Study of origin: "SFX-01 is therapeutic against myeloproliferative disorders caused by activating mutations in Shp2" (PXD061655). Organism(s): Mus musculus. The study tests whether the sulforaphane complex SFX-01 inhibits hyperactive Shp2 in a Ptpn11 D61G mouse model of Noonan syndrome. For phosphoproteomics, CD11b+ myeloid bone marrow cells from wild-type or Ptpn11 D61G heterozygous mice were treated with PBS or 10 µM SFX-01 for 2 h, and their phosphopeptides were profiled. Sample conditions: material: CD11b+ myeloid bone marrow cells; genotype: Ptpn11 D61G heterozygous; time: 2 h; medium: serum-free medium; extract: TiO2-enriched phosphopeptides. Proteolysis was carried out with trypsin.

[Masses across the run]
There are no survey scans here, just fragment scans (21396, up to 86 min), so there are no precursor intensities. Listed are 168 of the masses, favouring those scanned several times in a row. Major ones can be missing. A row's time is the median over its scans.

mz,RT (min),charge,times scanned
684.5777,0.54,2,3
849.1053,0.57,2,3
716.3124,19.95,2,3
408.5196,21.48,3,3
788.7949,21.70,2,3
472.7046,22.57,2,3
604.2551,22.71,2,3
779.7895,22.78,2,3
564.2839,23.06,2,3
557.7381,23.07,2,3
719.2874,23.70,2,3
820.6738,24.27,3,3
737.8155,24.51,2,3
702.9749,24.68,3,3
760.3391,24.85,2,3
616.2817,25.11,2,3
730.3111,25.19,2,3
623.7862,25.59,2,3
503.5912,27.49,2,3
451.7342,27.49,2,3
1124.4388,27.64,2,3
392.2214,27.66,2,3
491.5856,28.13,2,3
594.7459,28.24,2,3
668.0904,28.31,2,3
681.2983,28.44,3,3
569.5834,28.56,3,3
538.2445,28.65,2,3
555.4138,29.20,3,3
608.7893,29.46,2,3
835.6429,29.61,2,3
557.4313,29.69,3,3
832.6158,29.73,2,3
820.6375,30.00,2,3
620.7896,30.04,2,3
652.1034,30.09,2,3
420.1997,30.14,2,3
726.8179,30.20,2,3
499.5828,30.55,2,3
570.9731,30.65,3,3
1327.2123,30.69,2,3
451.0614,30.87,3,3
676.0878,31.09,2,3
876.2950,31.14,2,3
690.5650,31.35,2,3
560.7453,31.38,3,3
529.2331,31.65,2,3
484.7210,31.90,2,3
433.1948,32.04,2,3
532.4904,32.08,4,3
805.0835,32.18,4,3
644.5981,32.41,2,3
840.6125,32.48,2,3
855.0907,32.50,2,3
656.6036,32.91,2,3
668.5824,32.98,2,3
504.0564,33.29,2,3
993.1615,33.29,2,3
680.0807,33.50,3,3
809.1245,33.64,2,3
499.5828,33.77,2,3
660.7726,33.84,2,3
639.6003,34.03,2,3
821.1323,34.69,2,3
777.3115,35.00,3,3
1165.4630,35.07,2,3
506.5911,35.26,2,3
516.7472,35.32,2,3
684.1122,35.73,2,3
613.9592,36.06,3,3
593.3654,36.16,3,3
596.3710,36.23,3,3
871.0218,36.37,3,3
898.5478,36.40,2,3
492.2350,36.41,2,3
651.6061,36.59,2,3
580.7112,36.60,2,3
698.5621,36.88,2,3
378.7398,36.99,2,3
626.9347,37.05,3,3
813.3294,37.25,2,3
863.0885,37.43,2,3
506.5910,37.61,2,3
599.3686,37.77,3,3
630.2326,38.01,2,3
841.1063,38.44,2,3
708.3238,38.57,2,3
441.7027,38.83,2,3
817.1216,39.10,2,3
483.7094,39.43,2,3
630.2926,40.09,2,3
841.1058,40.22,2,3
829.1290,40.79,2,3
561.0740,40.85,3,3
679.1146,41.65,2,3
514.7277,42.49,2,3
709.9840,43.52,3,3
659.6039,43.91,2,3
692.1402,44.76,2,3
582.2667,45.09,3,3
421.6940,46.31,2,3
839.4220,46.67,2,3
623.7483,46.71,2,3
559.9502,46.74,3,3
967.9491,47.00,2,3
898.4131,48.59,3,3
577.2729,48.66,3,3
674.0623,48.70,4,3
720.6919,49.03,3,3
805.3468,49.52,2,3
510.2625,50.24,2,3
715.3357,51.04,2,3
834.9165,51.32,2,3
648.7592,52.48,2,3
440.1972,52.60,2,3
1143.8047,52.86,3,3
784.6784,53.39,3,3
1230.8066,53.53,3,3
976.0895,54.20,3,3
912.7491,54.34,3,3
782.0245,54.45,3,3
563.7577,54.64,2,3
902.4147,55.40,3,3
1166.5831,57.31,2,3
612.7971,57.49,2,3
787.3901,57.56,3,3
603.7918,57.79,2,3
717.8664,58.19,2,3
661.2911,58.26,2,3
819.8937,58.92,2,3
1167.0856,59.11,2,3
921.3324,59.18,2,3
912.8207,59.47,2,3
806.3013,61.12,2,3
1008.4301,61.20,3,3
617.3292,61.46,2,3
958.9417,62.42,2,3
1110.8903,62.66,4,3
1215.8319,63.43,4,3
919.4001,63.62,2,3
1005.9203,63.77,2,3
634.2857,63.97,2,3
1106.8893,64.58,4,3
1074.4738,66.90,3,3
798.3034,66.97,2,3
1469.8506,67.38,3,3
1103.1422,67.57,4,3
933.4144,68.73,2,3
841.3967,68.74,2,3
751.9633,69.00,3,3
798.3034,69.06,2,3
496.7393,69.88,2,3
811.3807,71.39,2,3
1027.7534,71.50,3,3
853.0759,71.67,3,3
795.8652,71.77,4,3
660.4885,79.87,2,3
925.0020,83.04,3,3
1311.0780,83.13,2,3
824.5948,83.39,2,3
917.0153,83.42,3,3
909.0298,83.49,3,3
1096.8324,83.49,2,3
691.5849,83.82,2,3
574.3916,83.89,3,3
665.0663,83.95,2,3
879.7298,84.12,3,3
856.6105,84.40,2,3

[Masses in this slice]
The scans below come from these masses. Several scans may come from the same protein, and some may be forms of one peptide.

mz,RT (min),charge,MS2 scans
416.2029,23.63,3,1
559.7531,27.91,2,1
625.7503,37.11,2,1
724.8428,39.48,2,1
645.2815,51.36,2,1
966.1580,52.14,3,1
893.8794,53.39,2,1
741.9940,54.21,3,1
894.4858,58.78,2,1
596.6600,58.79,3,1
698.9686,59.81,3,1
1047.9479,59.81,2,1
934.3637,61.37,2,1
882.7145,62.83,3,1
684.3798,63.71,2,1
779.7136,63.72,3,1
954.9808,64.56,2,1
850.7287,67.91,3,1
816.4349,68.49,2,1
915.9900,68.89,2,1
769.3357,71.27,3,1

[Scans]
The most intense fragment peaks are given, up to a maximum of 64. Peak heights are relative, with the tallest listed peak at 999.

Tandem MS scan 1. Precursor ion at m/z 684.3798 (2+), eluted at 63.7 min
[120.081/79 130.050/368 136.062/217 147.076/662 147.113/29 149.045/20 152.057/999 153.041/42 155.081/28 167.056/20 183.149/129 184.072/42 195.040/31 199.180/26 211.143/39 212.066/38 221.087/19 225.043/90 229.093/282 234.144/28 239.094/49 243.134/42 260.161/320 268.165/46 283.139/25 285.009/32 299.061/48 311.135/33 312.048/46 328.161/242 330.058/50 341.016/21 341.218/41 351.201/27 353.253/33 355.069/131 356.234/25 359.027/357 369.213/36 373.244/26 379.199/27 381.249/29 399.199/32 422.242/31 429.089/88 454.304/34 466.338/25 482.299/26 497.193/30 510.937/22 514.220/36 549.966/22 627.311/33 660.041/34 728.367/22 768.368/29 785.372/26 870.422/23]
Peak identities: {"y(1) +Q": 147.076, "y(2) +L": 260.161, "y(3) +I": 373.244, "b(2) +NN": 229.093, "b(3) +V": 328.161, "b(4) +A": 399.199, "b(5) +D": 514.220, "b(6) +I": 627.311, "b(8) +TG": 785.372, "y(1)-NH3": 130.050, "y(2)-NH3": 243.134, "b(2)-NH3": 212.066, "b(3)-NH3": 311.135, "b(5)-NH3": 497.193, "internal-GP": 155.081, "internal-PI-CO": 183.149, "internal-PI": 211.143, "internal-GPI": 268.165, "internal-ITGP": 369.213, "internal-GPII": 381.249}
Possible identities: {"NNVADITGPIILQ": "99%"}
From: Neutrophil cytosol factor 1 (Ncf1, Q09014)

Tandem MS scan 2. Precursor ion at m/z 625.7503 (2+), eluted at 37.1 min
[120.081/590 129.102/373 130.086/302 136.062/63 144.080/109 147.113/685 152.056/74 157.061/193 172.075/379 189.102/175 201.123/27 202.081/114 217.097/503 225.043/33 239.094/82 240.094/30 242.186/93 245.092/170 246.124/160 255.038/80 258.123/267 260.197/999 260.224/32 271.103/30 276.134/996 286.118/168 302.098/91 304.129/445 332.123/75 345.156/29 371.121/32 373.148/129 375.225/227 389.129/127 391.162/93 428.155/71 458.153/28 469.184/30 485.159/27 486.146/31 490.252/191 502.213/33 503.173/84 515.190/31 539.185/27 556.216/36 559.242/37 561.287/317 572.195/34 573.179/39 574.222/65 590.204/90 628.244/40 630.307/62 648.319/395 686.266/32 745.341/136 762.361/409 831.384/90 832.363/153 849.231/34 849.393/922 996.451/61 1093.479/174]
Peak identities: {"y(1) +K": 147.113, "y(2) +I": 260.197, "y(3) +D": 375.225, "y(4) +D": 490.252, "y(5) +A": 561.287, "y(6) +S": 648.319, "y(7) +N": 762.361, "y(8) +S": 849.393, "b(2) +SS[Phospho]": 255.038, "y(1)-H2O": 129.102, "y(1)-NH3": 130.086, "y(2)-H2O": 242.186, "y(6)-H2O": 630.307, "y(7)-NH3": 745.341, "y(8)-H2O": 831.384, "y(8)-NH3": 832.363, "b(2)-H3PO4": 157.061, "b(3)-H3PO4": 304.129, "b(4)-H3PO4": 391.162, "internal-SN": 202.081, "internal-ADD": 302.098, "internal-SADD": 389.129, "F immonium": 120.081}
Possible identities: {"SS[Phospho]FSNSADDIK": "85%", "S[Phospho]SFSNSADDIK": "15%"}
The doubt is over which residue is modified.
From: Chromobox protein homolog 5 (Cbx5, Q61686)

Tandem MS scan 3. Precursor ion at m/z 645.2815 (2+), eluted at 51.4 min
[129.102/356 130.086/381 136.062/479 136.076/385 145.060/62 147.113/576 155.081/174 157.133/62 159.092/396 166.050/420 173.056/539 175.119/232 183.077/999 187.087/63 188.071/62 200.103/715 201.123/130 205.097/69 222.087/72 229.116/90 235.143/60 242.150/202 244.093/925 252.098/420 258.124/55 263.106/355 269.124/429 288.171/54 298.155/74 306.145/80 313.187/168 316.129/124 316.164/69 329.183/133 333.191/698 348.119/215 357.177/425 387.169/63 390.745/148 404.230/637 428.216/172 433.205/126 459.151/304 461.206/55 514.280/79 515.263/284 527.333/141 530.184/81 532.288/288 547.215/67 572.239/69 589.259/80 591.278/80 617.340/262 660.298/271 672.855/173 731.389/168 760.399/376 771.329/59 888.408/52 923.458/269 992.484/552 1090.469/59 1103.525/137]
Peak identities: {"y(1) +K": 147.113, "y(2) +W": 333.191, "y(3) +A": 404.230, "y(4) +Q": 532.288, "y(6) +DI": 760.399, "y(7) +Y": 923.458, "y(8) +S[Phospho]": 1090.469, "b(2) +AQ": 200.103, "y(1)-H2O": 129.102, "y(1)-NH3": 130.086, "y(2)-NH3": 316.164, "y(4)-H2O": 514.280, "y(4)-NH3": 515.263, "y(8)-H3PO4": 992.484, "b(2)-NH3": 183.077, "b(3)-H3PO4": 269.124, "b(5)-H3PO4": 547.215, "b(6)-H3PO4": 660.298, "internal-DI-CO": 201.123, "internal-DI": 229.116, "internal-IQ": 242.150, "internal-AW": 258.124, "internal-IQA": 313.187, "internal-DIQ": 357.177, "internal-DIQA": 428.216, "Y immonium": 136.076, "W immonium": 159.092}
Possible identities: {"AQS[Phospho]YDIQAWK": "99%"}
From: PH-interacting protein (Phip, Q8VDD9)

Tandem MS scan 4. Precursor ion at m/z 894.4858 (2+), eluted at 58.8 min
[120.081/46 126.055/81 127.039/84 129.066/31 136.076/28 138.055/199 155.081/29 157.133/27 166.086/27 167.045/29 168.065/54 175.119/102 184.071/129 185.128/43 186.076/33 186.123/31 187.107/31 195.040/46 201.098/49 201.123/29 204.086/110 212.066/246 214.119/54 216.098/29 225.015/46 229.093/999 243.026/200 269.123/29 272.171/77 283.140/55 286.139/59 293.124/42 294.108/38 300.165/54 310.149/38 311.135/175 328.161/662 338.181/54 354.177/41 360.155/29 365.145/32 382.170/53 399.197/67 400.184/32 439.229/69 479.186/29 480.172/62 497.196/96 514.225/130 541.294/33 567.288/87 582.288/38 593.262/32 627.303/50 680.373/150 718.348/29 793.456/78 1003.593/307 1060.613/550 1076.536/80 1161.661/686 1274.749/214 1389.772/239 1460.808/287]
Against scan 1, this peptide measures about 420.21 Da heavier. Shared peaks include that scan's b(2), b(3), b(4), b(5) and b(6). Shifted by that mass: scan 1's y(1) to 567.288 (y(4) here), y(2) to 680.373 (y(5) here), y(3) to 793.456 (y(6) here).
Peak identities: {"y(1) +R": 175.119, "y(2) +Y": 338.181, "y(3) +T": 439.229, "y(4) +Q": 567.288, "y(5) +L": 680.373, "y(6) +I": 793.456, "y(8) +PI": 1003.593, "y(9) +G": 1060.613, "y(10) +T": 1161.661, "y(11) +I": 1274.749, "y(12) +D": 1389.772, "y(13) +A": 1460.808, "b(2) +NN": 229.093, "b(3) +V": 328.161, "b(4) +A": 399.197, "b(5) +D": 514.225, "b(6) +I": 627.303, "b(2)-NH3": 212.066, "b(3)-H2O": 310.149, "b(3)-NH3": 311.135, "b(4)-NH3": 382.170, "b(5)-NH3": 497.196, "a(2)": 201.098, "a(3)": 300.165, "internal-GP": 155.081, "internal-NV-CO": 186.123, "internal-NV": 214.119, "internal-VAD": 286.139, "internal-NVAD": 400.184, "Y immonium": 136.076}
Possible identities: {"NNVADITGPIILQTYR": "99%"}
From: Neutrophil cytosol factor 1 (Ncf1, Q09014)

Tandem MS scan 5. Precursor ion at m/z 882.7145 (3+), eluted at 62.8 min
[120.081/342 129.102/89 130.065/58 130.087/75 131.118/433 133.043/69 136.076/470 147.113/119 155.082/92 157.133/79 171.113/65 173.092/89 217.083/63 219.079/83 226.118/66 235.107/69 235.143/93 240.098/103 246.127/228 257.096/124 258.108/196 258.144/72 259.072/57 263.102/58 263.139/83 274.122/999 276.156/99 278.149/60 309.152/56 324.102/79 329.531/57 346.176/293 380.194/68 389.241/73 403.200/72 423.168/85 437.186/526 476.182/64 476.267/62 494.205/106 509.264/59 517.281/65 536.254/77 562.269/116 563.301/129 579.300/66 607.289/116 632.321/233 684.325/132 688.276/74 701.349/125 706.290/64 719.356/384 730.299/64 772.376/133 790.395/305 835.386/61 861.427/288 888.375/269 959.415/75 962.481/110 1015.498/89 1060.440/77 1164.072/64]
Peak identities: {"y(1) +K": 147.113, "y(2) +E": 276.156, "y(3) +L": 389.241, "y(4) +S": 476.267, "y(5) +S": 563.301, "y(6) +S[Phospho]": 730.299, "y(8) +AS": 888.375, "y(9) +A": 959.415, "y(10) +T": 1060.440, "b(2) +LC[Carbamidomethyl]": 274.122, "b(3) +Y": 437.186, "b(4) +V": 536.254, "b(5) +A": 607.289, "b(7) +LD": 835.386, "y(1)-H2O": 129.102, "y(1)-NH3": 130.087, "y(2)-H2O": 258.144, "y(6)-H3PO4": 632.321, "y(7)-H3PO4": 719.356, "y(8)-H3PO4": 790.395, "y(9)-H3PO4": 861.427, "y(10)-H3PO4": 962.481, "a(2)": 246.127, "a(5)": 579.300, "internal-AT-H2O": 155.082, "internal-VA": 171.113, "internal-AT": 173.092, "internal-M[Oxidation]A": 219.079, "internal-DF-CO": 235.107, "internal-YV-CO": 235.143, "internal-EQ-H2O": 240.098, "internal-EQ": 258.108, "internal-DF": 263.102, "internal-YV": 263.139, "internal-C[Carbamidomethyl]Y": 324.102, "internal-C[Carbamidomethyl]YV": 423.168, "internal-QEM[Oxidation]A": 476.182, "internal-C[Carbamidomethyl]YVA": 494.205, "F immonium": 120.081, "C(cam) immonium": 133.043, "Y immonium": 136.076}
Possible identities: {"LC[Carbamidomethyl]YVALDFEQEM[Oxidation]ATAASS[Phospho]SSLEK": "95%"}
From: Actin, cytoplasmic 1 (Actb, P60710) (or a close relative)

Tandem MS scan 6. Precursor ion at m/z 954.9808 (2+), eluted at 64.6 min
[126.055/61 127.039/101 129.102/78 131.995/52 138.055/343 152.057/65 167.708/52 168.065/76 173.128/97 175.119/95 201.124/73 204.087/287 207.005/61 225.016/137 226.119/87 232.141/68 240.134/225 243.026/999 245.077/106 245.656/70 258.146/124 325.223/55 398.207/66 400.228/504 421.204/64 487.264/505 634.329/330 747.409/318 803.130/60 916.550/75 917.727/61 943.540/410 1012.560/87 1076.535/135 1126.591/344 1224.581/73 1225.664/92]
Peak identities: {"y(1) +R": 175.119, "y(2) +G": 232.141, "y(4) +PA": 400.228, "y(5) +S": 487.264, "y(6) +F": 634.329, "y(7) +L": 747.409, "y(9) +PV": 943.540, "y(11) +NS[Phospho]": 1224.581, "b(3) +GLS": 258.146, "y(10)-H3PO4": 1012.560, "y(11)-H3PO4": 1126.591, "y(12)-H3PO4": 1225.664, "b(3)-H2O": 240.134, "internal-LS-CO": 173.128, "internal-LS": 201.124, "internal-PAG": 226.119}
Possible identities: {"GLSLGSAVNS[Phospho]PVLFSPAGR": "99%"}
From: Nuclear pore complex protein Nup133 (Nup133, Q8R0G9)

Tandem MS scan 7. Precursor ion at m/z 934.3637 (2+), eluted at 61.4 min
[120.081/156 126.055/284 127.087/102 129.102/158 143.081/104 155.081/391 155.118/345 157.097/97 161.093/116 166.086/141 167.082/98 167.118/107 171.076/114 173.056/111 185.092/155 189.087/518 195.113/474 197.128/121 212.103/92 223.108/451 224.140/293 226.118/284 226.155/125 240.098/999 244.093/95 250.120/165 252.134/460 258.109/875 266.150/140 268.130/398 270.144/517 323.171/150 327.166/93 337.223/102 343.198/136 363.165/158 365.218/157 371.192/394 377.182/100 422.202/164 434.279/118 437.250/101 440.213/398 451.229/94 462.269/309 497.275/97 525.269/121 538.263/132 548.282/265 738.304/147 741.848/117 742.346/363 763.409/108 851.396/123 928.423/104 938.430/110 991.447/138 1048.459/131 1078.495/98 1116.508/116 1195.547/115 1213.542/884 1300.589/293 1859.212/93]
Peak identities: {"y(1) +F": 166.086, "y(2) +G": 223.108, "b(2) +TS": 189.087, "y(4)-H3PO4": 363.165, "y(7)-H3PO4": 742.346, "y(9)-H3PO4": 928.423, "y(11)-H3PO4": 1116.508, "y(12)-H3PO4": 1213.542, "y(13)-H3PO4": 1300.589, "b(2)-H2O": 171.076, "b(3)-H3PO4": 258.109, "b(4)-H3PO4": 371.192, "b(14)-H3PO4^2+": 738.304, "a(2)": 161.093, "F immonium": 120.081}
Possible identities: {"TSS[Phospho]ISPSTGEHELS[Phospho]AGF at M+1": "50%", "TSSIS[Phospho]PSTGEHELS[Phospho]AGF at M+1": "35%"}
The doubt is over which residue is modified.
From: C-C chemokine receptor type 1 (Ccr1, P51675)

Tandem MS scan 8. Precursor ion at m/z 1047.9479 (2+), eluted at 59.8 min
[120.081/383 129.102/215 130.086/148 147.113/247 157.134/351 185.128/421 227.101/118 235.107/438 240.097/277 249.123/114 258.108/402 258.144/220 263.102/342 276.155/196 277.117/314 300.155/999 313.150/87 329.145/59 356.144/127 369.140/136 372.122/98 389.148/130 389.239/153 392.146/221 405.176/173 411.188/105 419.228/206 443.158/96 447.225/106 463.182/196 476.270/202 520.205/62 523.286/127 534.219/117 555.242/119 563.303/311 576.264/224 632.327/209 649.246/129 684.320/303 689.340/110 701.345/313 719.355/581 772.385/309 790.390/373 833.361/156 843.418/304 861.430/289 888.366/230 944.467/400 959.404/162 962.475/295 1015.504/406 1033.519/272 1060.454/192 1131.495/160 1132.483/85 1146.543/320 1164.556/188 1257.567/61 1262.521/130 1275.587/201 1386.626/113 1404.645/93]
Compared with scan 5, the neutral mass is about 551.24 Da lighter. Shared peaks include that scan's y(1), y(2), y(3), y(4), y(5), y(8), y(9) and y(10).
Peak identities: {"y(1) +K": 147.113, "y(2) +E": 276.155, "y(3) +L": 389.239, "y(4) +S": 476.270, "y(5) +S": 563.303, "y(8) +ASS[Phospho]": 888.366, "y(9) +A": 959.404, "y(10) +T": 1060.454, "y(11) +A": 1131.495, "y(12) +M": 1262.521, "b(2) +AL": 185.128, "b(3) +D": 300.155, "b(4) +F": 447.225, "b(5) +E": 576.264, "b(7) +QE": 833.361, "y(1)-H2O": 129.102, "y(1)-NH3": 130.086, "y(2)-H2O": 258.144, "y(6)-H3PO4": 632.327, "y(7)-H3PO4": 719.355, "y(8)-H3PO4": 790.390, "y(9)-H3PO4": 861.430, "y(10)-H3PO4": 962.475, "y(11)-H3PO4": 1033.519, "y(12)-H3PO4": 1164.556, "a(2)": 157.134, "a(4)": 419.228, "internal-DF-CO": 235.107, "internal-EQ-H2O": 240.097, "internal-FE-CO": 249.123, "internal-EQ": 258.108, "internal-DF": 263.102, "internal-FE": 277.117, "internal-QEM": 389.148, "internal-DFE": 392.146, "internal-FEQ": 405.176, "internal-DFEQ": 520.205, "internal-FEQE": 534.219, "F immonium": 120.081}
Possible identities: {"ALDFEQEMATAASS[Phospho]SSLEK": "90%"}
From: Actin, cytoplasmic 1 (Actb, P60710) (or a close relative)

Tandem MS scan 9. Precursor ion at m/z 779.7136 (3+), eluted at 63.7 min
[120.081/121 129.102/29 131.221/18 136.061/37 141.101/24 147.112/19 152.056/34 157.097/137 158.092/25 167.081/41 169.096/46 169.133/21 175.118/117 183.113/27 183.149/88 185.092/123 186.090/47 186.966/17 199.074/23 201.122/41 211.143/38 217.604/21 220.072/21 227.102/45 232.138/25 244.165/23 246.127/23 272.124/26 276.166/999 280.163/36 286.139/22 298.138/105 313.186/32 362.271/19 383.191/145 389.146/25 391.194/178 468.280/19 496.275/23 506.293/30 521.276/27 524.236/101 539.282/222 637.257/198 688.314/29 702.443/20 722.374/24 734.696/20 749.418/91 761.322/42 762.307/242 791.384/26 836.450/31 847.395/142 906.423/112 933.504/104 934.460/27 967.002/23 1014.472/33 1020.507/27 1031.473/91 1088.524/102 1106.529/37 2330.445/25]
Peak identities: {"y(1) +K": 147.112, "y(2) +P": 244.165, "y(5) +PES[Phospho]": 637.257, "y(7) +PL": 847.395, "y(9) +PS": 1031.473, "y(19)^2+": 1020.507, "b(2) +AP": 169.096, "b(3) +E": 298.138, "b(5) +PE": 524.236, "b(8) +PGL": 791.384, "b(9) +D": 906.423, "b(11) +LS": 1106.529, "y(1)-H2O": 129.102, "y(3)-H3PO4": 313.186, "y(3)-H3PO4^2+": 157.097, "y(5)-H3PO4": 539.282, "y(7)-H3PO4": 749.418, "y(8)-H3PO4": 836.450, "y(9)-H3PO4": 933.504, "b(11)-H2O": 1088.524, "a(2)": 141.101, "internal-SPS": 272.124, "internal-GLD": 286.139, "internal-PGLD": 383.191, "internal-PGLDL": 496.275}
Possible identities: {"APEPEPGLDLSLSPSPLPES[Phospho]PK": "99%"}
From: Protein phosphatase 1 regulatory subunit 35 (Ppp1r35, Q9D8C8)

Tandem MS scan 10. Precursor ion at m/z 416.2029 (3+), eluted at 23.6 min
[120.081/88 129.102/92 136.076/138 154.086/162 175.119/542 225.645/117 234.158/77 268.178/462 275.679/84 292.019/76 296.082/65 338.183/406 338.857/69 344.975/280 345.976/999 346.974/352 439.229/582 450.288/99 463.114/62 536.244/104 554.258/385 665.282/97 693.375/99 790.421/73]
Peak identities: {"y(1) +R": 175.119, "y(2) +Y": 338.183, "y(3) +T": 439.229, "y(4) +D": 554.258, "y(4)-H2O": 536.244, "y(5)-NH3": 665.282, "b(2)-NH3": 268.178, "b(4)-H3PO4^2+": 234.158, "Y immonium": 136.076}
Possible identities: {"KRLS[Phospho]QDTYR": "95%"}
From: Neutrophil cytosol factor 1 (Ncf1, Q09014)

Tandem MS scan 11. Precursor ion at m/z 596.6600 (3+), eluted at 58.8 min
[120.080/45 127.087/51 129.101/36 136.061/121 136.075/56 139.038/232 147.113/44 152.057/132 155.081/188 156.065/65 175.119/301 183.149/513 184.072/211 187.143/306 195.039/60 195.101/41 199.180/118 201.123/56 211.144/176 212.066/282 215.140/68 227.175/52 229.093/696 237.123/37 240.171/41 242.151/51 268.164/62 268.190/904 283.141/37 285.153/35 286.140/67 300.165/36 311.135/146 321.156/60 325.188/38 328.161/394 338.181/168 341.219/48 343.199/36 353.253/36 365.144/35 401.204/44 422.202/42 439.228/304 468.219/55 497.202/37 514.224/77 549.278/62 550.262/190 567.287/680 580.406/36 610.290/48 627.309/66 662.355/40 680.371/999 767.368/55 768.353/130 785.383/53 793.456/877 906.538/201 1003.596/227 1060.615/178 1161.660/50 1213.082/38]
Same neutral mass as scan 4, in a different charge state and at about the same time. Recurring here: that scan's y(2), y(3), y(4), y(5), y(6), y(8), y(9) and y(10).
Peak identities: {"y(1) +R": 175.119, "y(2) +Y": 338.181, "y(3) +T": 439.228, "y(4) +Q": 567.287, "y(5) +L": 680.371, "y(6) +I": 793.456, "y(7) +I": 906.538, "y(8) +P": 1003.596, "y(9) +G": 1060.615, "y(10) +T": 1161.660, "b(2) +NN": 229.093, "b(3) +V": 328.161, "b(5) +AD": 514.224, "b(6) +I": 627.309, "b(8) +TG": 785.383, "y(2)-NH3": 321.156, "y(3)-NH3": 422.202, "y(4)-H2O": 549.278, "y(4)-NH3": 550.262, "y(5)-H2O": 662.355, "b(2)-NH3": 212.066, "b(3)-NH3": 311.135, "b(5)-NH3": 497.202, "b(8)-H2O": 767.368, "b(8)-NH3": 768.353, "a(3)": 300.165, "internal-GP-CO": 127.087, "internal-GP": 155.081, "internal-PI-CO": 183.149, "internal-IT-CO": 187.143, "internal-II-CO": 199.180, "internal-PI": 211.144, "internal-IT": 215.140, "internal-II": 227.175, "internal-LQ": 242.151, "internal-GPI": 268.164, "internal-NVA": 285.153, "internal-VAD": 286.140, "internal-LQT-H2O": 325.188, "internal-LQT": 343.199, "internal-ADIT": 401.204, "Y immonium": 136.075}
Possible identities: {"NNVADITGPIILQTYR": "99%"}
From: Neutrophil cytosol factor 1 (Ncf1, Q09014)

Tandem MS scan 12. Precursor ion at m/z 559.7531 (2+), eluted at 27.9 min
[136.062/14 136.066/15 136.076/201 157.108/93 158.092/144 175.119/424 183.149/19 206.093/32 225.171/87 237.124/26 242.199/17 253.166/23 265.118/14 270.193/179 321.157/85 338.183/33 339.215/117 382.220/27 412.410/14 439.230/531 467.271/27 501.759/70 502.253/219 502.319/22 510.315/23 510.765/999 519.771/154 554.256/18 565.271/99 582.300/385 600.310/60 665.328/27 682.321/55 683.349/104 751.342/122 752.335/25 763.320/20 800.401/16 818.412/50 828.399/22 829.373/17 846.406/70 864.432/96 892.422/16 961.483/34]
Relative to scan 10, this peptide measures about 128.10 Da lighter. Shared peaks include scan 10's y(1), y(2), y(3) and y(4).
Peak identities: {"y(1) +R": 175.119, "y(2) +Y": 338.183, "y(3) +T": 439.230, "y(4) +D": 554.256, "y(5) +Q": 682.321, "b(2) +RL": 270.193, "y(1)-H2O": 157.108, "y(1)-NH3": 158.092, "y(2)-NH3": 321.157, "y(6)-H3PO4": 751.342, "b(2)-NH3": 253.166, "b(3)-H3PO4": 339.215, "b(4)-H3PO4": 467.271, "b(5)-H3PO4": 582.300, "b(6)-H3PO4": 683.349, "b(6)-H2O": 763.320, "b(7)-H3PO4": 846.406, "a(2)": 242.199, "precursor-H3PO4^2+": 510.765, "internal-TY-CO": 237.124, "internal-TY": 265.118, "Y immonium": 136.076}
Possible identities: {"RLS[Phospho]QDTYR": "99%"}
From: Neutrophil cytosol factor 1 (Ncf1, Q09014)

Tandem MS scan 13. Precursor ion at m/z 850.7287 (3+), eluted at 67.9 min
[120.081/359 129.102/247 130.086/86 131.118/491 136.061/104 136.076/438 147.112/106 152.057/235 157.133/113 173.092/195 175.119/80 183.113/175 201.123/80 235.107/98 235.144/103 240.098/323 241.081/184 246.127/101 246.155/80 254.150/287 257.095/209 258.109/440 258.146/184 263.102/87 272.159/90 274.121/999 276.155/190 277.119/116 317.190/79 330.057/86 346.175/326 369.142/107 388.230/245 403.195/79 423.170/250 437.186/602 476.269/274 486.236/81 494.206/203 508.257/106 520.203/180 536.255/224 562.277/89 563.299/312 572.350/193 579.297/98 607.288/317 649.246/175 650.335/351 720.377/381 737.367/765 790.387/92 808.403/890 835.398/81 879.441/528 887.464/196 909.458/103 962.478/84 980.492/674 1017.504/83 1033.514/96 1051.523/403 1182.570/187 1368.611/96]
Against scan 5, this peptide measures about 95.96 Da lighter. Recurring here: scan 5's b(3), b(4), b(5), b(7), y(1), y(2), y(4) and y(5).
Peak identities: {"y(1) +K": 147.112, "y(2) +E": 276.155, "y(4) +SL": 476.269, "y(5) +S": 563.299, "y(6) +S": 650.335, "y(7) +S": 737.367, "y(8) +A": 808.403, "y(9) +A": 879.441, "y(10) +T": 980.492, "y(11) +A": 1051.523, "y(12) +M": 1182.570, "b(2) +LC[Carbamidomethyl]": 274.121, "b(3) +Y": 437.186, "b(4) +V": 536.255, "b(5) +A": 607.288, "b(6) +L": 720.377, "b(7) +D": 835.398, "b(11)": 1368.611, "y(1)-H2O": 129.102, "y(1)-NH3": 130.086, "y(2)-H2O": 258.146, "y(8)-H2O": 790.387, "y(10)-H2O": 962.478, "y(11)-H2O": 1033.514, "a(2)": 246.127, "a(4)": 508.257, "a(5)": 579.297, "internal-AT": 173.092, "internal-SL-H2O": 183.113, "internal-SL": 201.123, "internal-DF-CO": 235.107, "internal-EQ-H2O": 240.098, "internal-EQ": 258.109, "internal-DF": 263.102, "internal-FE": 277.119, "internal-C[Carbamidomethyl]YV": 423.170, "internal-C[Carbamidomethyl]YVA": 494.206, "internal-DFEQ": 520.203, "F immonium": 120.081, "Y immonium": 136.076}
Possible identities: {"LC[Carbamidomethyl]YVALDFEQEMATAASSSSLEK": "99%"}
From: Actin, cytoplasmic 1 (Actb, P60710) (or a close relative)

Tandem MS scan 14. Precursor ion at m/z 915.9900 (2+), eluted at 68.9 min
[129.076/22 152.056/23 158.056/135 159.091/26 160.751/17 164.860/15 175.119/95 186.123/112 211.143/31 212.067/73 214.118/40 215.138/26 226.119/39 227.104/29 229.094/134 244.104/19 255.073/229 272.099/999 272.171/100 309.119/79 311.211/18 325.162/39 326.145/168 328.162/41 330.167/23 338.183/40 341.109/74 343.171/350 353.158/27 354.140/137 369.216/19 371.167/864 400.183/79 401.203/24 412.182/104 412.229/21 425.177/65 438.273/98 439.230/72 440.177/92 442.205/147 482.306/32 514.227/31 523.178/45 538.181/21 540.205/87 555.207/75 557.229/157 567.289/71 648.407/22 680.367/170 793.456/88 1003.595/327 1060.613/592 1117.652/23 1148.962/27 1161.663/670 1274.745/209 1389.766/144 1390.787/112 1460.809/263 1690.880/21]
Relative to scan 11, this peptide measures about 43.01 Da heavier. The peaks in common include scan 11's y(2), y(3), y(4), y(5), y(6), y(8), y(9) and y(10). Shifted by that mass: scan 11's b(2) to 272.099, b(3) to 371.167, b(5) to 557.229.
Peak identities: {"y(1) +R": 175.119, "y(2) +Y": 338.183, "y(3) +T": 439.230, "y(4) +Q": 567.289, "y(5) +L": 680.367, "y(6) +I": 793.456, "y(8) +PI": 1003.595, "y(9) +G": 1060.613, "y(10) +T": 1161.663, "y(11) +I": 1274.745, "y(12) +D": 1389.766, "y(13) +A": 1460.809, "b(1) +[Carbamyl]-N": 158.056, "b(2) +N": 272.099, "b(3) +V": 371.167, "b(4) +A": 442.205, "b(5) +D": 557.229, "b(2)-NH3": 255.073, "b(3)-H2O": 353.158, "b(3)-NH3": 354.140, "b(4)-NH3": 425.177, "b(5)-NH3": 540.205, "a(2)": 244.104, "a(3)": 343.171, "internal-NV-CO": 186.123, "internal-PI": 211.143, "internal-NV": 214.118, "internal-IT": 215.138, "internal-DIT": 330.167, "internal-ITGP": 369.216, "internal-NVAD": 400.183, "internal-ADIT": 401.203}
Possible identities: {"[Carbamyl]-NNVADITGPIILQTYR": "80%"}
From: Neutrophil cytosol factor 1 (Ncf1, Q09014), if the peptide is right

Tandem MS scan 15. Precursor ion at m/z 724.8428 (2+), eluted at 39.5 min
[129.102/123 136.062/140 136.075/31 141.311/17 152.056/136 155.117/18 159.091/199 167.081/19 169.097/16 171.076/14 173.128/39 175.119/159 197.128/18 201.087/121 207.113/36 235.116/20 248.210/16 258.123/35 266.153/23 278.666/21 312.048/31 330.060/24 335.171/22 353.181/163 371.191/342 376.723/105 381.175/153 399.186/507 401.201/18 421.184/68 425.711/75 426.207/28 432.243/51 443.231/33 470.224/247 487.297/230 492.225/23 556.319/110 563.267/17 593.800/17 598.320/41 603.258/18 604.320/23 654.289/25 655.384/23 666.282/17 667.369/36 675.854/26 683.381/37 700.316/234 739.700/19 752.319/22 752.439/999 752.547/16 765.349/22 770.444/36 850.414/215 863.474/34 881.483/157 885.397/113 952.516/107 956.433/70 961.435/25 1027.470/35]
Peak identities: {"y(1) +R": 175.119, "y(4) +PSK": 487.297, "y(5) +S[Phospho]": 654.289, "y(7) +PV": 850.414, "y(7)^2+": 425.711, "b(4)": 399.186, "b(5) +A": 470.224, "y(5)-H3PO4": 556.319, "y(6)-H3PO4": 655.384, "y(7)-H3PO4": 752.439, "y(7)-H3PO4^2+": 376.723, "y(8)-H3PO4": 881.483, "y(9)-H3PO4": 952.516, "b(4)-H2O": 381.175, "a(2)": 171.076, "a(4)": 371.191, "precursor-H3PO4^2+": 675.854, "internal-PV": 197.128, "internal-AE": 201.087, "internal-SLAE": 401.201}
Possible identities: {"[Gln->pyro-Glu]-QSSLAEPVS[Phospho]PSKR": "99%"}
From: A-kinase anchor protein 10, mitochondrial (Akap10, O88845)

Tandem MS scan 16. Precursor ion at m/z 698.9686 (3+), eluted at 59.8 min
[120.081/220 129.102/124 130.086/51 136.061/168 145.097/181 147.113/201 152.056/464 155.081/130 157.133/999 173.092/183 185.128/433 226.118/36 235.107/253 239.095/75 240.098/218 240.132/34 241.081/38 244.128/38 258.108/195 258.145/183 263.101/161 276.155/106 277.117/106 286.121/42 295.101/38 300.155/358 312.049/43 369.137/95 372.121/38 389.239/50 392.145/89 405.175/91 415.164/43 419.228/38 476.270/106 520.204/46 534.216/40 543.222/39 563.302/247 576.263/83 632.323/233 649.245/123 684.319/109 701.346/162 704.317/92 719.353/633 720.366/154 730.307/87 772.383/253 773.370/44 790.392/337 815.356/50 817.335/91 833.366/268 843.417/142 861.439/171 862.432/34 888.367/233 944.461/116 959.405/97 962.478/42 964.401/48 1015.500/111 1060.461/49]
The same neutral mass as scan 8, at another charge and at about the same time. Recurring here: that scan's y(1), y(2), y(3), y(4), y(5), y(8), y(9) and y(10).
Peak identities: {"y(1) +K": 147.113, "y(2) +E": 276.155, "y(3) +L": 389.239, "y(4) +S": 476.270, "y(5) +S": 563.302, "y(6) +S[Phospho]": 730.307, "y(7) +S": 817.335, "y(8) +A": 888.367, "y(9) +A": 959.405, "y(10) +T": 1060.461, "b(2) +AL": 185.128, "b(3) +D": 300.155, "b(5) +FE": 576.263, "b(6) +Q": 704.317, "b(7) +E": 833.366, "b(8) +M": 964.401, "y(1)-H2O": 129.102, "y(1)-NH3": 130.086, "y(2)-H2O": 258.145, "y(6)-H3PO4": 632.323, "y(7)-H3PO4": 719.353, "y(8)-H3PO4": 790.392, "y(10)-H3PO4": 962.478, "b(7)-H2O": 815.356, "a(2)": 157.133, "internal-AT-CO": 145.097, "internal-AT-H2O": 155.081, "internal-AT": 173.092, "internal-ATA-H2O": 226.118, "internal-DF-CO": 235.107, "internal-EQ-H2O": 240.098, "internal-ATA": 244.128, "internal-EQ": 258.108, "internal-DF": 263.101, "internal-FE": 277.117, "internal-DFE": 392.145, "internal-FEQ": 405.175, "internal-DFEQ": 520.204, "internal-FEQE": 534.216, "F immonium": 120.081}
Possible identities: {"ALDFEQEMATAASS[Phospho]SSLEK": "95%"}
From: Actin, cytoplasmic 1 (Actb, P60710) (or a close relative)

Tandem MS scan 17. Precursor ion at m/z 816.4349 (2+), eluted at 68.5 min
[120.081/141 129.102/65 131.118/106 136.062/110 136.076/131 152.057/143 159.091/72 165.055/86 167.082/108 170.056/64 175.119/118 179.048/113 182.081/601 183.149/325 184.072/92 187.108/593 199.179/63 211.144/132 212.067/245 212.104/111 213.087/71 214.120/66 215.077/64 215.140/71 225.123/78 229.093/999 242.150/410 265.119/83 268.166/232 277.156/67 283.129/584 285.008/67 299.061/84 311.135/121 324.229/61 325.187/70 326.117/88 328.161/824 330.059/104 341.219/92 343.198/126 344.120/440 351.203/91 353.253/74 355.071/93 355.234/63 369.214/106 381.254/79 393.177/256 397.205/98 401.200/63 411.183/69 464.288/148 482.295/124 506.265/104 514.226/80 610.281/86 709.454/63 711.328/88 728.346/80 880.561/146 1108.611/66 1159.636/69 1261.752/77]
Relative to scan 4, this peptide measures about 156.10 Da lighter. Recurring here: that scan's b(2), b(3) and b(5). Moved by the same mass: scan 4's y(2) to 182.081 (y(1) here), y(3) to 283.129 (y(2) here), y(4) to 411.183 (y(3) here).
Peak identities: {"y(1) +Y": 182.081, "y(2) +T": 283.129, "y(3) +Q": 411.183, "b(2) +NN": 229.093, "b(3) +V": 328.161, "b(5) +AD": 514.226, "y(2)-H2O": 265.119, "y(3)-H2O": 393.177, "y(4)-H2O": 506.265, "b(2)-NH3": 212.067, "b(3)-NH3": 311.135, "b(6)-NH3": 610.281, "b(7)-NH3": 711.328, "internal-PI-CO": 183.149, "internal-PI": 211.144, "internal-NV": 214.120, "internal-IT": 215.140, "internal-LQ": 242.150, "internal-GPI": 268.166, "internal-PII": 324.229, "internal-LQT-H2O": 325.187, "internal-LQT": 343.198, "internal-ILQ": 355.234, "internal-ITGP": 369.214, "internal-ADIT": 401.200, "Y immonium": 136.076}
Possible identities: {"NNVADITGPIILQTY": "99%"}
From: Neutrophil cytosol factor 1 (Ncf1, Q09014)

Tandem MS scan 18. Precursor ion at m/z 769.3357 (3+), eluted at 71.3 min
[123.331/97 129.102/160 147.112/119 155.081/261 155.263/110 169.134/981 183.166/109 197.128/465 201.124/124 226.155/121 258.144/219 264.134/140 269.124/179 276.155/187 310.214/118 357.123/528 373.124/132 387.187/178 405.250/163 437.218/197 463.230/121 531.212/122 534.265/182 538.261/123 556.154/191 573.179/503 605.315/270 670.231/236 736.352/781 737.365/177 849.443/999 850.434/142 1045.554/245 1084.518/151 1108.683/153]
Peak identities: {"y(1) +K": 147.112, "y(2) +E": 276.155, "y(5) +SLE": 605.315, "y(6) +M": 736.352, "y(7) +I": 849.443, "y(9) +PV": 1045.554, "b(3) +[Gln->pyro-Glu]-QMN": 357.123, "y(1)-H2O": 129.102, "y(2)-H2O": 258.144, "y(3)-H2O": 387.187, "b(5)-H3PO4": 573.179, "b(6)-H3PO4": 670.231, "internal-PG": 155.081, "internal-PV-CO": 169.134, "internal-PV": 197.128, "internal-SL": 201.124, "internal-PGN": 269.124, "internal-PVI": 310.214, "internal-PPPGN": 463.230, "internal-PPPGNA": 534.265}
Possible identities: {"[Gln->pyro-Glu]-QMNM[Oxidation]S[Phospho]PPPGNAGPVIMSLEEK": "75%", "[Gln->pyro-Glu]-QM[Oxidation]NMS[Phospho]PPPGNAGPVIMSLEEK": "10%"}
The doubt is over which residue is modified.
From: Polyadenylate-binding protein 2 (Pabpn1, Q8CCS6)

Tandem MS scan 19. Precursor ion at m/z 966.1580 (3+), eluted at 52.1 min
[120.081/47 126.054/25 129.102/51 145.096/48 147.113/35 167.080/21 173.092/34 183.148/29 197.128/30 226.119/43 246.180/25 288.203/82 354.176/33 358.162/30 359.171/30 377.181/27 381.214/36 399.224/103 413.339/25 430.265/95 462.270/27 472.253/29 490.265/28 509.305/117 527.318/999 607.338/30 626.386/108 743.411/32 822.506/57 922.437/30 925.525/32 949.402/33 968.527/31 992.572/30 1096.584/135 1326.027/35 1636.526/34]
Peak identities: {"y(1) +K": 147.113, "y(2) +V": 246.180, "y(4) +PS": 430.265, "y(5) +P": 527.318, "y(6) +V": 626.386, "y(8) +PV": 822.506, "b(2) +TA": 173.092, "b(4) +FG": 377.181, "b(5) +L": 490.265, "b(7) +PR": 743.411, "b(9) +PQ": 968.527, "b(10) +Q": 1096.584, "y(1)-H2O": 129.102, "y(5)-H2O": 509.305, "y(10)-H3PO4": 992.572, "b(4)-H2O": 359.171, "b(5)-H2O": 472.253, "a(2)": 145.096, "a(5)": 462.270, "internal-PV": 197.128, "internal-PQ": 226.119, "internal-PQQ": 354.176, "internal-EEV": 358.162, "internal-VPPS": 381.214, "F immonium": 120.081}
Possible identities: {"TAFGLPRPQQPQQEEVTS[Phospho]PVVPPSVK": "90%", "TAFGLPRPQQPQQEEVT[Phospho]SPVVPPSVK": "10%"}
The doubt is over which residue is modified.
From: Nuclear receptor-binding protein (Nrbp1, Q99J45)

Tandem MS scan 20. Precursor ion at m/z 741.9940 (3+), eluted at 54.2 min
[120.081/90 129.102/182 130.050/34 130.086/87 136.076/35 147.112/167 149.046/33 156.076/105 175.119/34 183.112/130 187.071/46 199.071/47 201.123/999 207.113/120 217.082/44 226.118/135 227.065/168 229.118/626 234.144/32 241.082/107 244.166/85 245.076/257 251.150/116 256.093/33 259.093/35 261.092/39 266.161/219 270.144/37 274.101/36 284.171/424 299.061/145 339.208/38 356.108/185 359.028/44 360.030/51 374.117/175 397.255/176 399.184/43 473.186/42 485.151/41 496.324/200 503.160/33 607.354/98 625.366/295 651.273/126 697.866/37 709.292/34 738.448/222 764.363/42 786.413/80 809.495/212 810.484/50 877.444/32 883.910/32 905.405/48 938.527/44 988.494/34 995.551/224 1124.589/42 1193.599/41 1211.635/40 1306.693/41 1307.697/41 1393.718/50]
Peak identities: {"y(1) +K": 147.112, "y(2) +H": 284.171, "y(3) +I": 397.255, "y(4) +V": 496.324, "y(5) +E": 625.366, "y(6) +I": 738.448, "y(8) +EA": 938.527, "y(9) +G": 995.551, "y(10) +E": 1124.589, "b(2) +VE": 229.118, "b(4) +ED": 473.186, "y(1)-H2O": 129.102, "y(1)-NH3": 130.086, "y(2)-H2O": 266.161, "y(5)-H2O": 607.354, "y(12)-H3PO4": 1306.693, "y(13)-H3PO4": 1393.718, "a(2)": 201.123, "internal-EG": 187.071, "internal-ED-CO": 217.082, "internal-ED-H2O": 227.065, "internal-EE-H2O": 241.082, "internal-ED": 245.076, "internal-IH": 251.150, "internal-EE": 259.093, "internal-EM": 261.092, "internal-EED-H2O": 356.108, "internal-EED": 374.117, "internal-EEDE": 503.160, "y(12)-H3PO4 isotope": 1307.697}
Possible identities: {"VEEDEMSLS[Phospho]EGEAIEVIHK": "65%", "VEEDEMS[Phospho]LSEGEAIEVIHK": "30%"}
The doubt is over which residue is modified.
From: Neutrophil cytosol factor 1 (Ncf1, Q09014)

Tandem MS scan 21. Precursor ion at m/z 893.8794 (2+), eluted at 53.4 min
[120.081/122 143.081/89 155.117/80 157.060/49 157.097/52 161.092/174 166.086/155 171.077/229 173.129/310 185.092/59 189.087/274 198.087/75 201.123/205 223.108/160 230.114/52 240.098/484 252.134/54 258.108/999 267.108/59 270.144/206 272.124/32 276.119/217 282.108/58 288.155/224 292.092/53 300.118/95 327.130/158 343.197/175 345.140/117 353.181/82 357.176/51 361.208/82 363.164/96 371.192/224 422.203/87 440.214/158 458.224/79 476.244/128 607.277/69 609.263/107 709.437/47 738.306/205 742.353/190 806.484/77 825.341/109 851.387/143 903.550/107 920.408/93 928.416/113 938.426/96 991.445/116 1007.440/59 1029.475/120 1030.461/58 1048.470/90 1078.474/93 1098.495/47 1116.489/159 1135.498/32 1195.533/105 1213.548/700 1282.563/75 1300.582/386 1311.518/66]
Peak identities: {"y(1) +F": 166.086, "y(2) +G": 223.108, "y(12)": 1311.518, "b(2) +TS": 189.087, "b(3) +S": 276.119, "b(5) +IS": 476.244, "b(12)": 1213.548, "b(12)^2+": 607.277, "y(4)-H3PO4": 363.164, "y(7)-H3PO4": 742.353, "y(9)-H3PO4": 928.416, "y(10)-H3PO4": 1029.475, "y(11)-H3PO4": 1116.489, "y(13)-H3PO4": 1300.582, "b(2)-H2O": 171.077, "b(3)-H2O": 258.108, "b(4)-H2O": 371.192, "b(5)-H2O": 458.224, "b(12)-H2O": 1195.533, "b(14)-H2O^2+": 738.306, "a(2)": 161.092, "internal-SP-CO": 157.097, "internal-SI-CO": 173.129, "internal-SP": 185.092, "internal-SI": 201.123, "internal-EH": 267.108, "internal-SSI-H2O": 270.144, "internal-SPS": 272.124, "internal-SSI": 288.155, "internal-PSTGEH": 609.263, "F immonium": 120.081}
Possible identities: {"TSSISPSTGEHELS[Phospho]AGF": "40%", "TSSISPST[Phospho]GEHELSAGF": "30%", "TSSISPS[Phospho]TGEHELSAGF": "25%"}
The doubt is over which residue is modified.
From: C-C chemokine receptor type 1 (Ccr1, P51675)

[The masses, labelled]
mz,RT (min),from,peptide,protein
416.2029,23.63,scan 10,KRLS[Phospho]QDTYR,Ncf1
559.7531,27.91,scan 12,RLS[Phospho]QDTYR,Ncf1
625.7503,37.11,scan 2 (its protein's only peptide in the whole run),SS[Phospho]FSNSADDIK (site uncertain),Cbx5 (rests on one peptide)
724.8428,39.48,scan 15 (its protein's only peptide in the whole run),[Gln->pyro-Glu]-QSSLAEPVS[Phospho]PSKR,Akap10 (rests on one peptide)
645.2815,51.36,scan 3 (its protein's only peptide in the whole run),AQS[Phospho]YDIQAWK,Phip (rests on one peptide)
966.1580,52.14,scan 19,TAFGLPRPQQPQQEEVTS[Phospho]PVVPPSVK (site uncertain),Nrbp1
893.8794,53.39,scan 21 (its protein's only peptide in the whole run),TSSISPSTGEHELS[Phospho]AGF (site uncertain),Ccr1 (rests on one peptide)
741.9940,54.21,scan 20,VEEDEMSLS[Phospho]EGEAIEVIHK (site uncertain),Ncf1
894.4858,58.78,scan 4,NNVADITGPIILQTYR,Ncf1
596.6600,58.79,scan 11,NNVADITGPIILQTYR,Ncf1
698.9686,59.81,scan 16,ALDFEQEMATAASS[Phospho]SSLEK,Actb (or a close relative)
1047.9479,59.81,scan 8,ALDFEQEMATAASS[Phospho]SSLEK,Actb (or a close relative)
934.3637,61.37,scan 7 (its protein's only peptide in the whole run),TSS[Phospho]ISPSTGEHELS[Phospho]AGF at M+1 (site uncertain),Ccr1 (rests on one peptide)
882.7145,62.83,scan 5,LC[Carbamidomethyl]YVALDFEQEM[Oxidation]ATAASS[Phospho]SSLEK,Actb (or a close relative)
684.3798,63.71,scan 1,NNVADITGPIILQ,Ncf1
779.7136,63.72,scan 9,APEPEPGLDLSLSPSPLPES[Phospho]PK,Ppp1r35
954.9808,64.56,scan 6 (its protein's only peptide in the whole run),GLSLGSAVNS[Phospho]PVLFSPAGR,Nup133 (rests on one peptide)
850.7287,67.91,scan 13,LC[Carbamidomethyl]YVALDFEQEMATAASSSSLEK,Actb (or a close relative)
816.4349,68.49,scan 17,NNVADITGPIILQTY,Ncf1
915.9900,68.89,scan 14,[Carbamyl]-NNVADITGPIILQTYR (uncertain),"Ncf1, if the peptide is right"
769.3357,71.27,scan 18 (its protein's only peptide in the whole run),[Gln->pyro-Glu]-QMNM[Oxidation]S[Phospho]PPPGNAGPVIMSLEEK (site uncertain),Pabpn1 (rests on one peptide)

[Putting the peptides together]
- Scans 1, 4, 10, 11, 12, 17 and 20: 6 peptides of Neutrophil cytosol factor 1 (Ncf1, Q09014). These scans cover residues 147-162, 240-258 and 318-326 of its 390 residues. Scan 14 may belong here too.
- Scans 5, 8, 13 and 16: 2 peptides of Actin, cytoplasmic 1 (Actb, P60710). These scans cover residues 216-238 of its 375 residues. Each could also come from a close relative.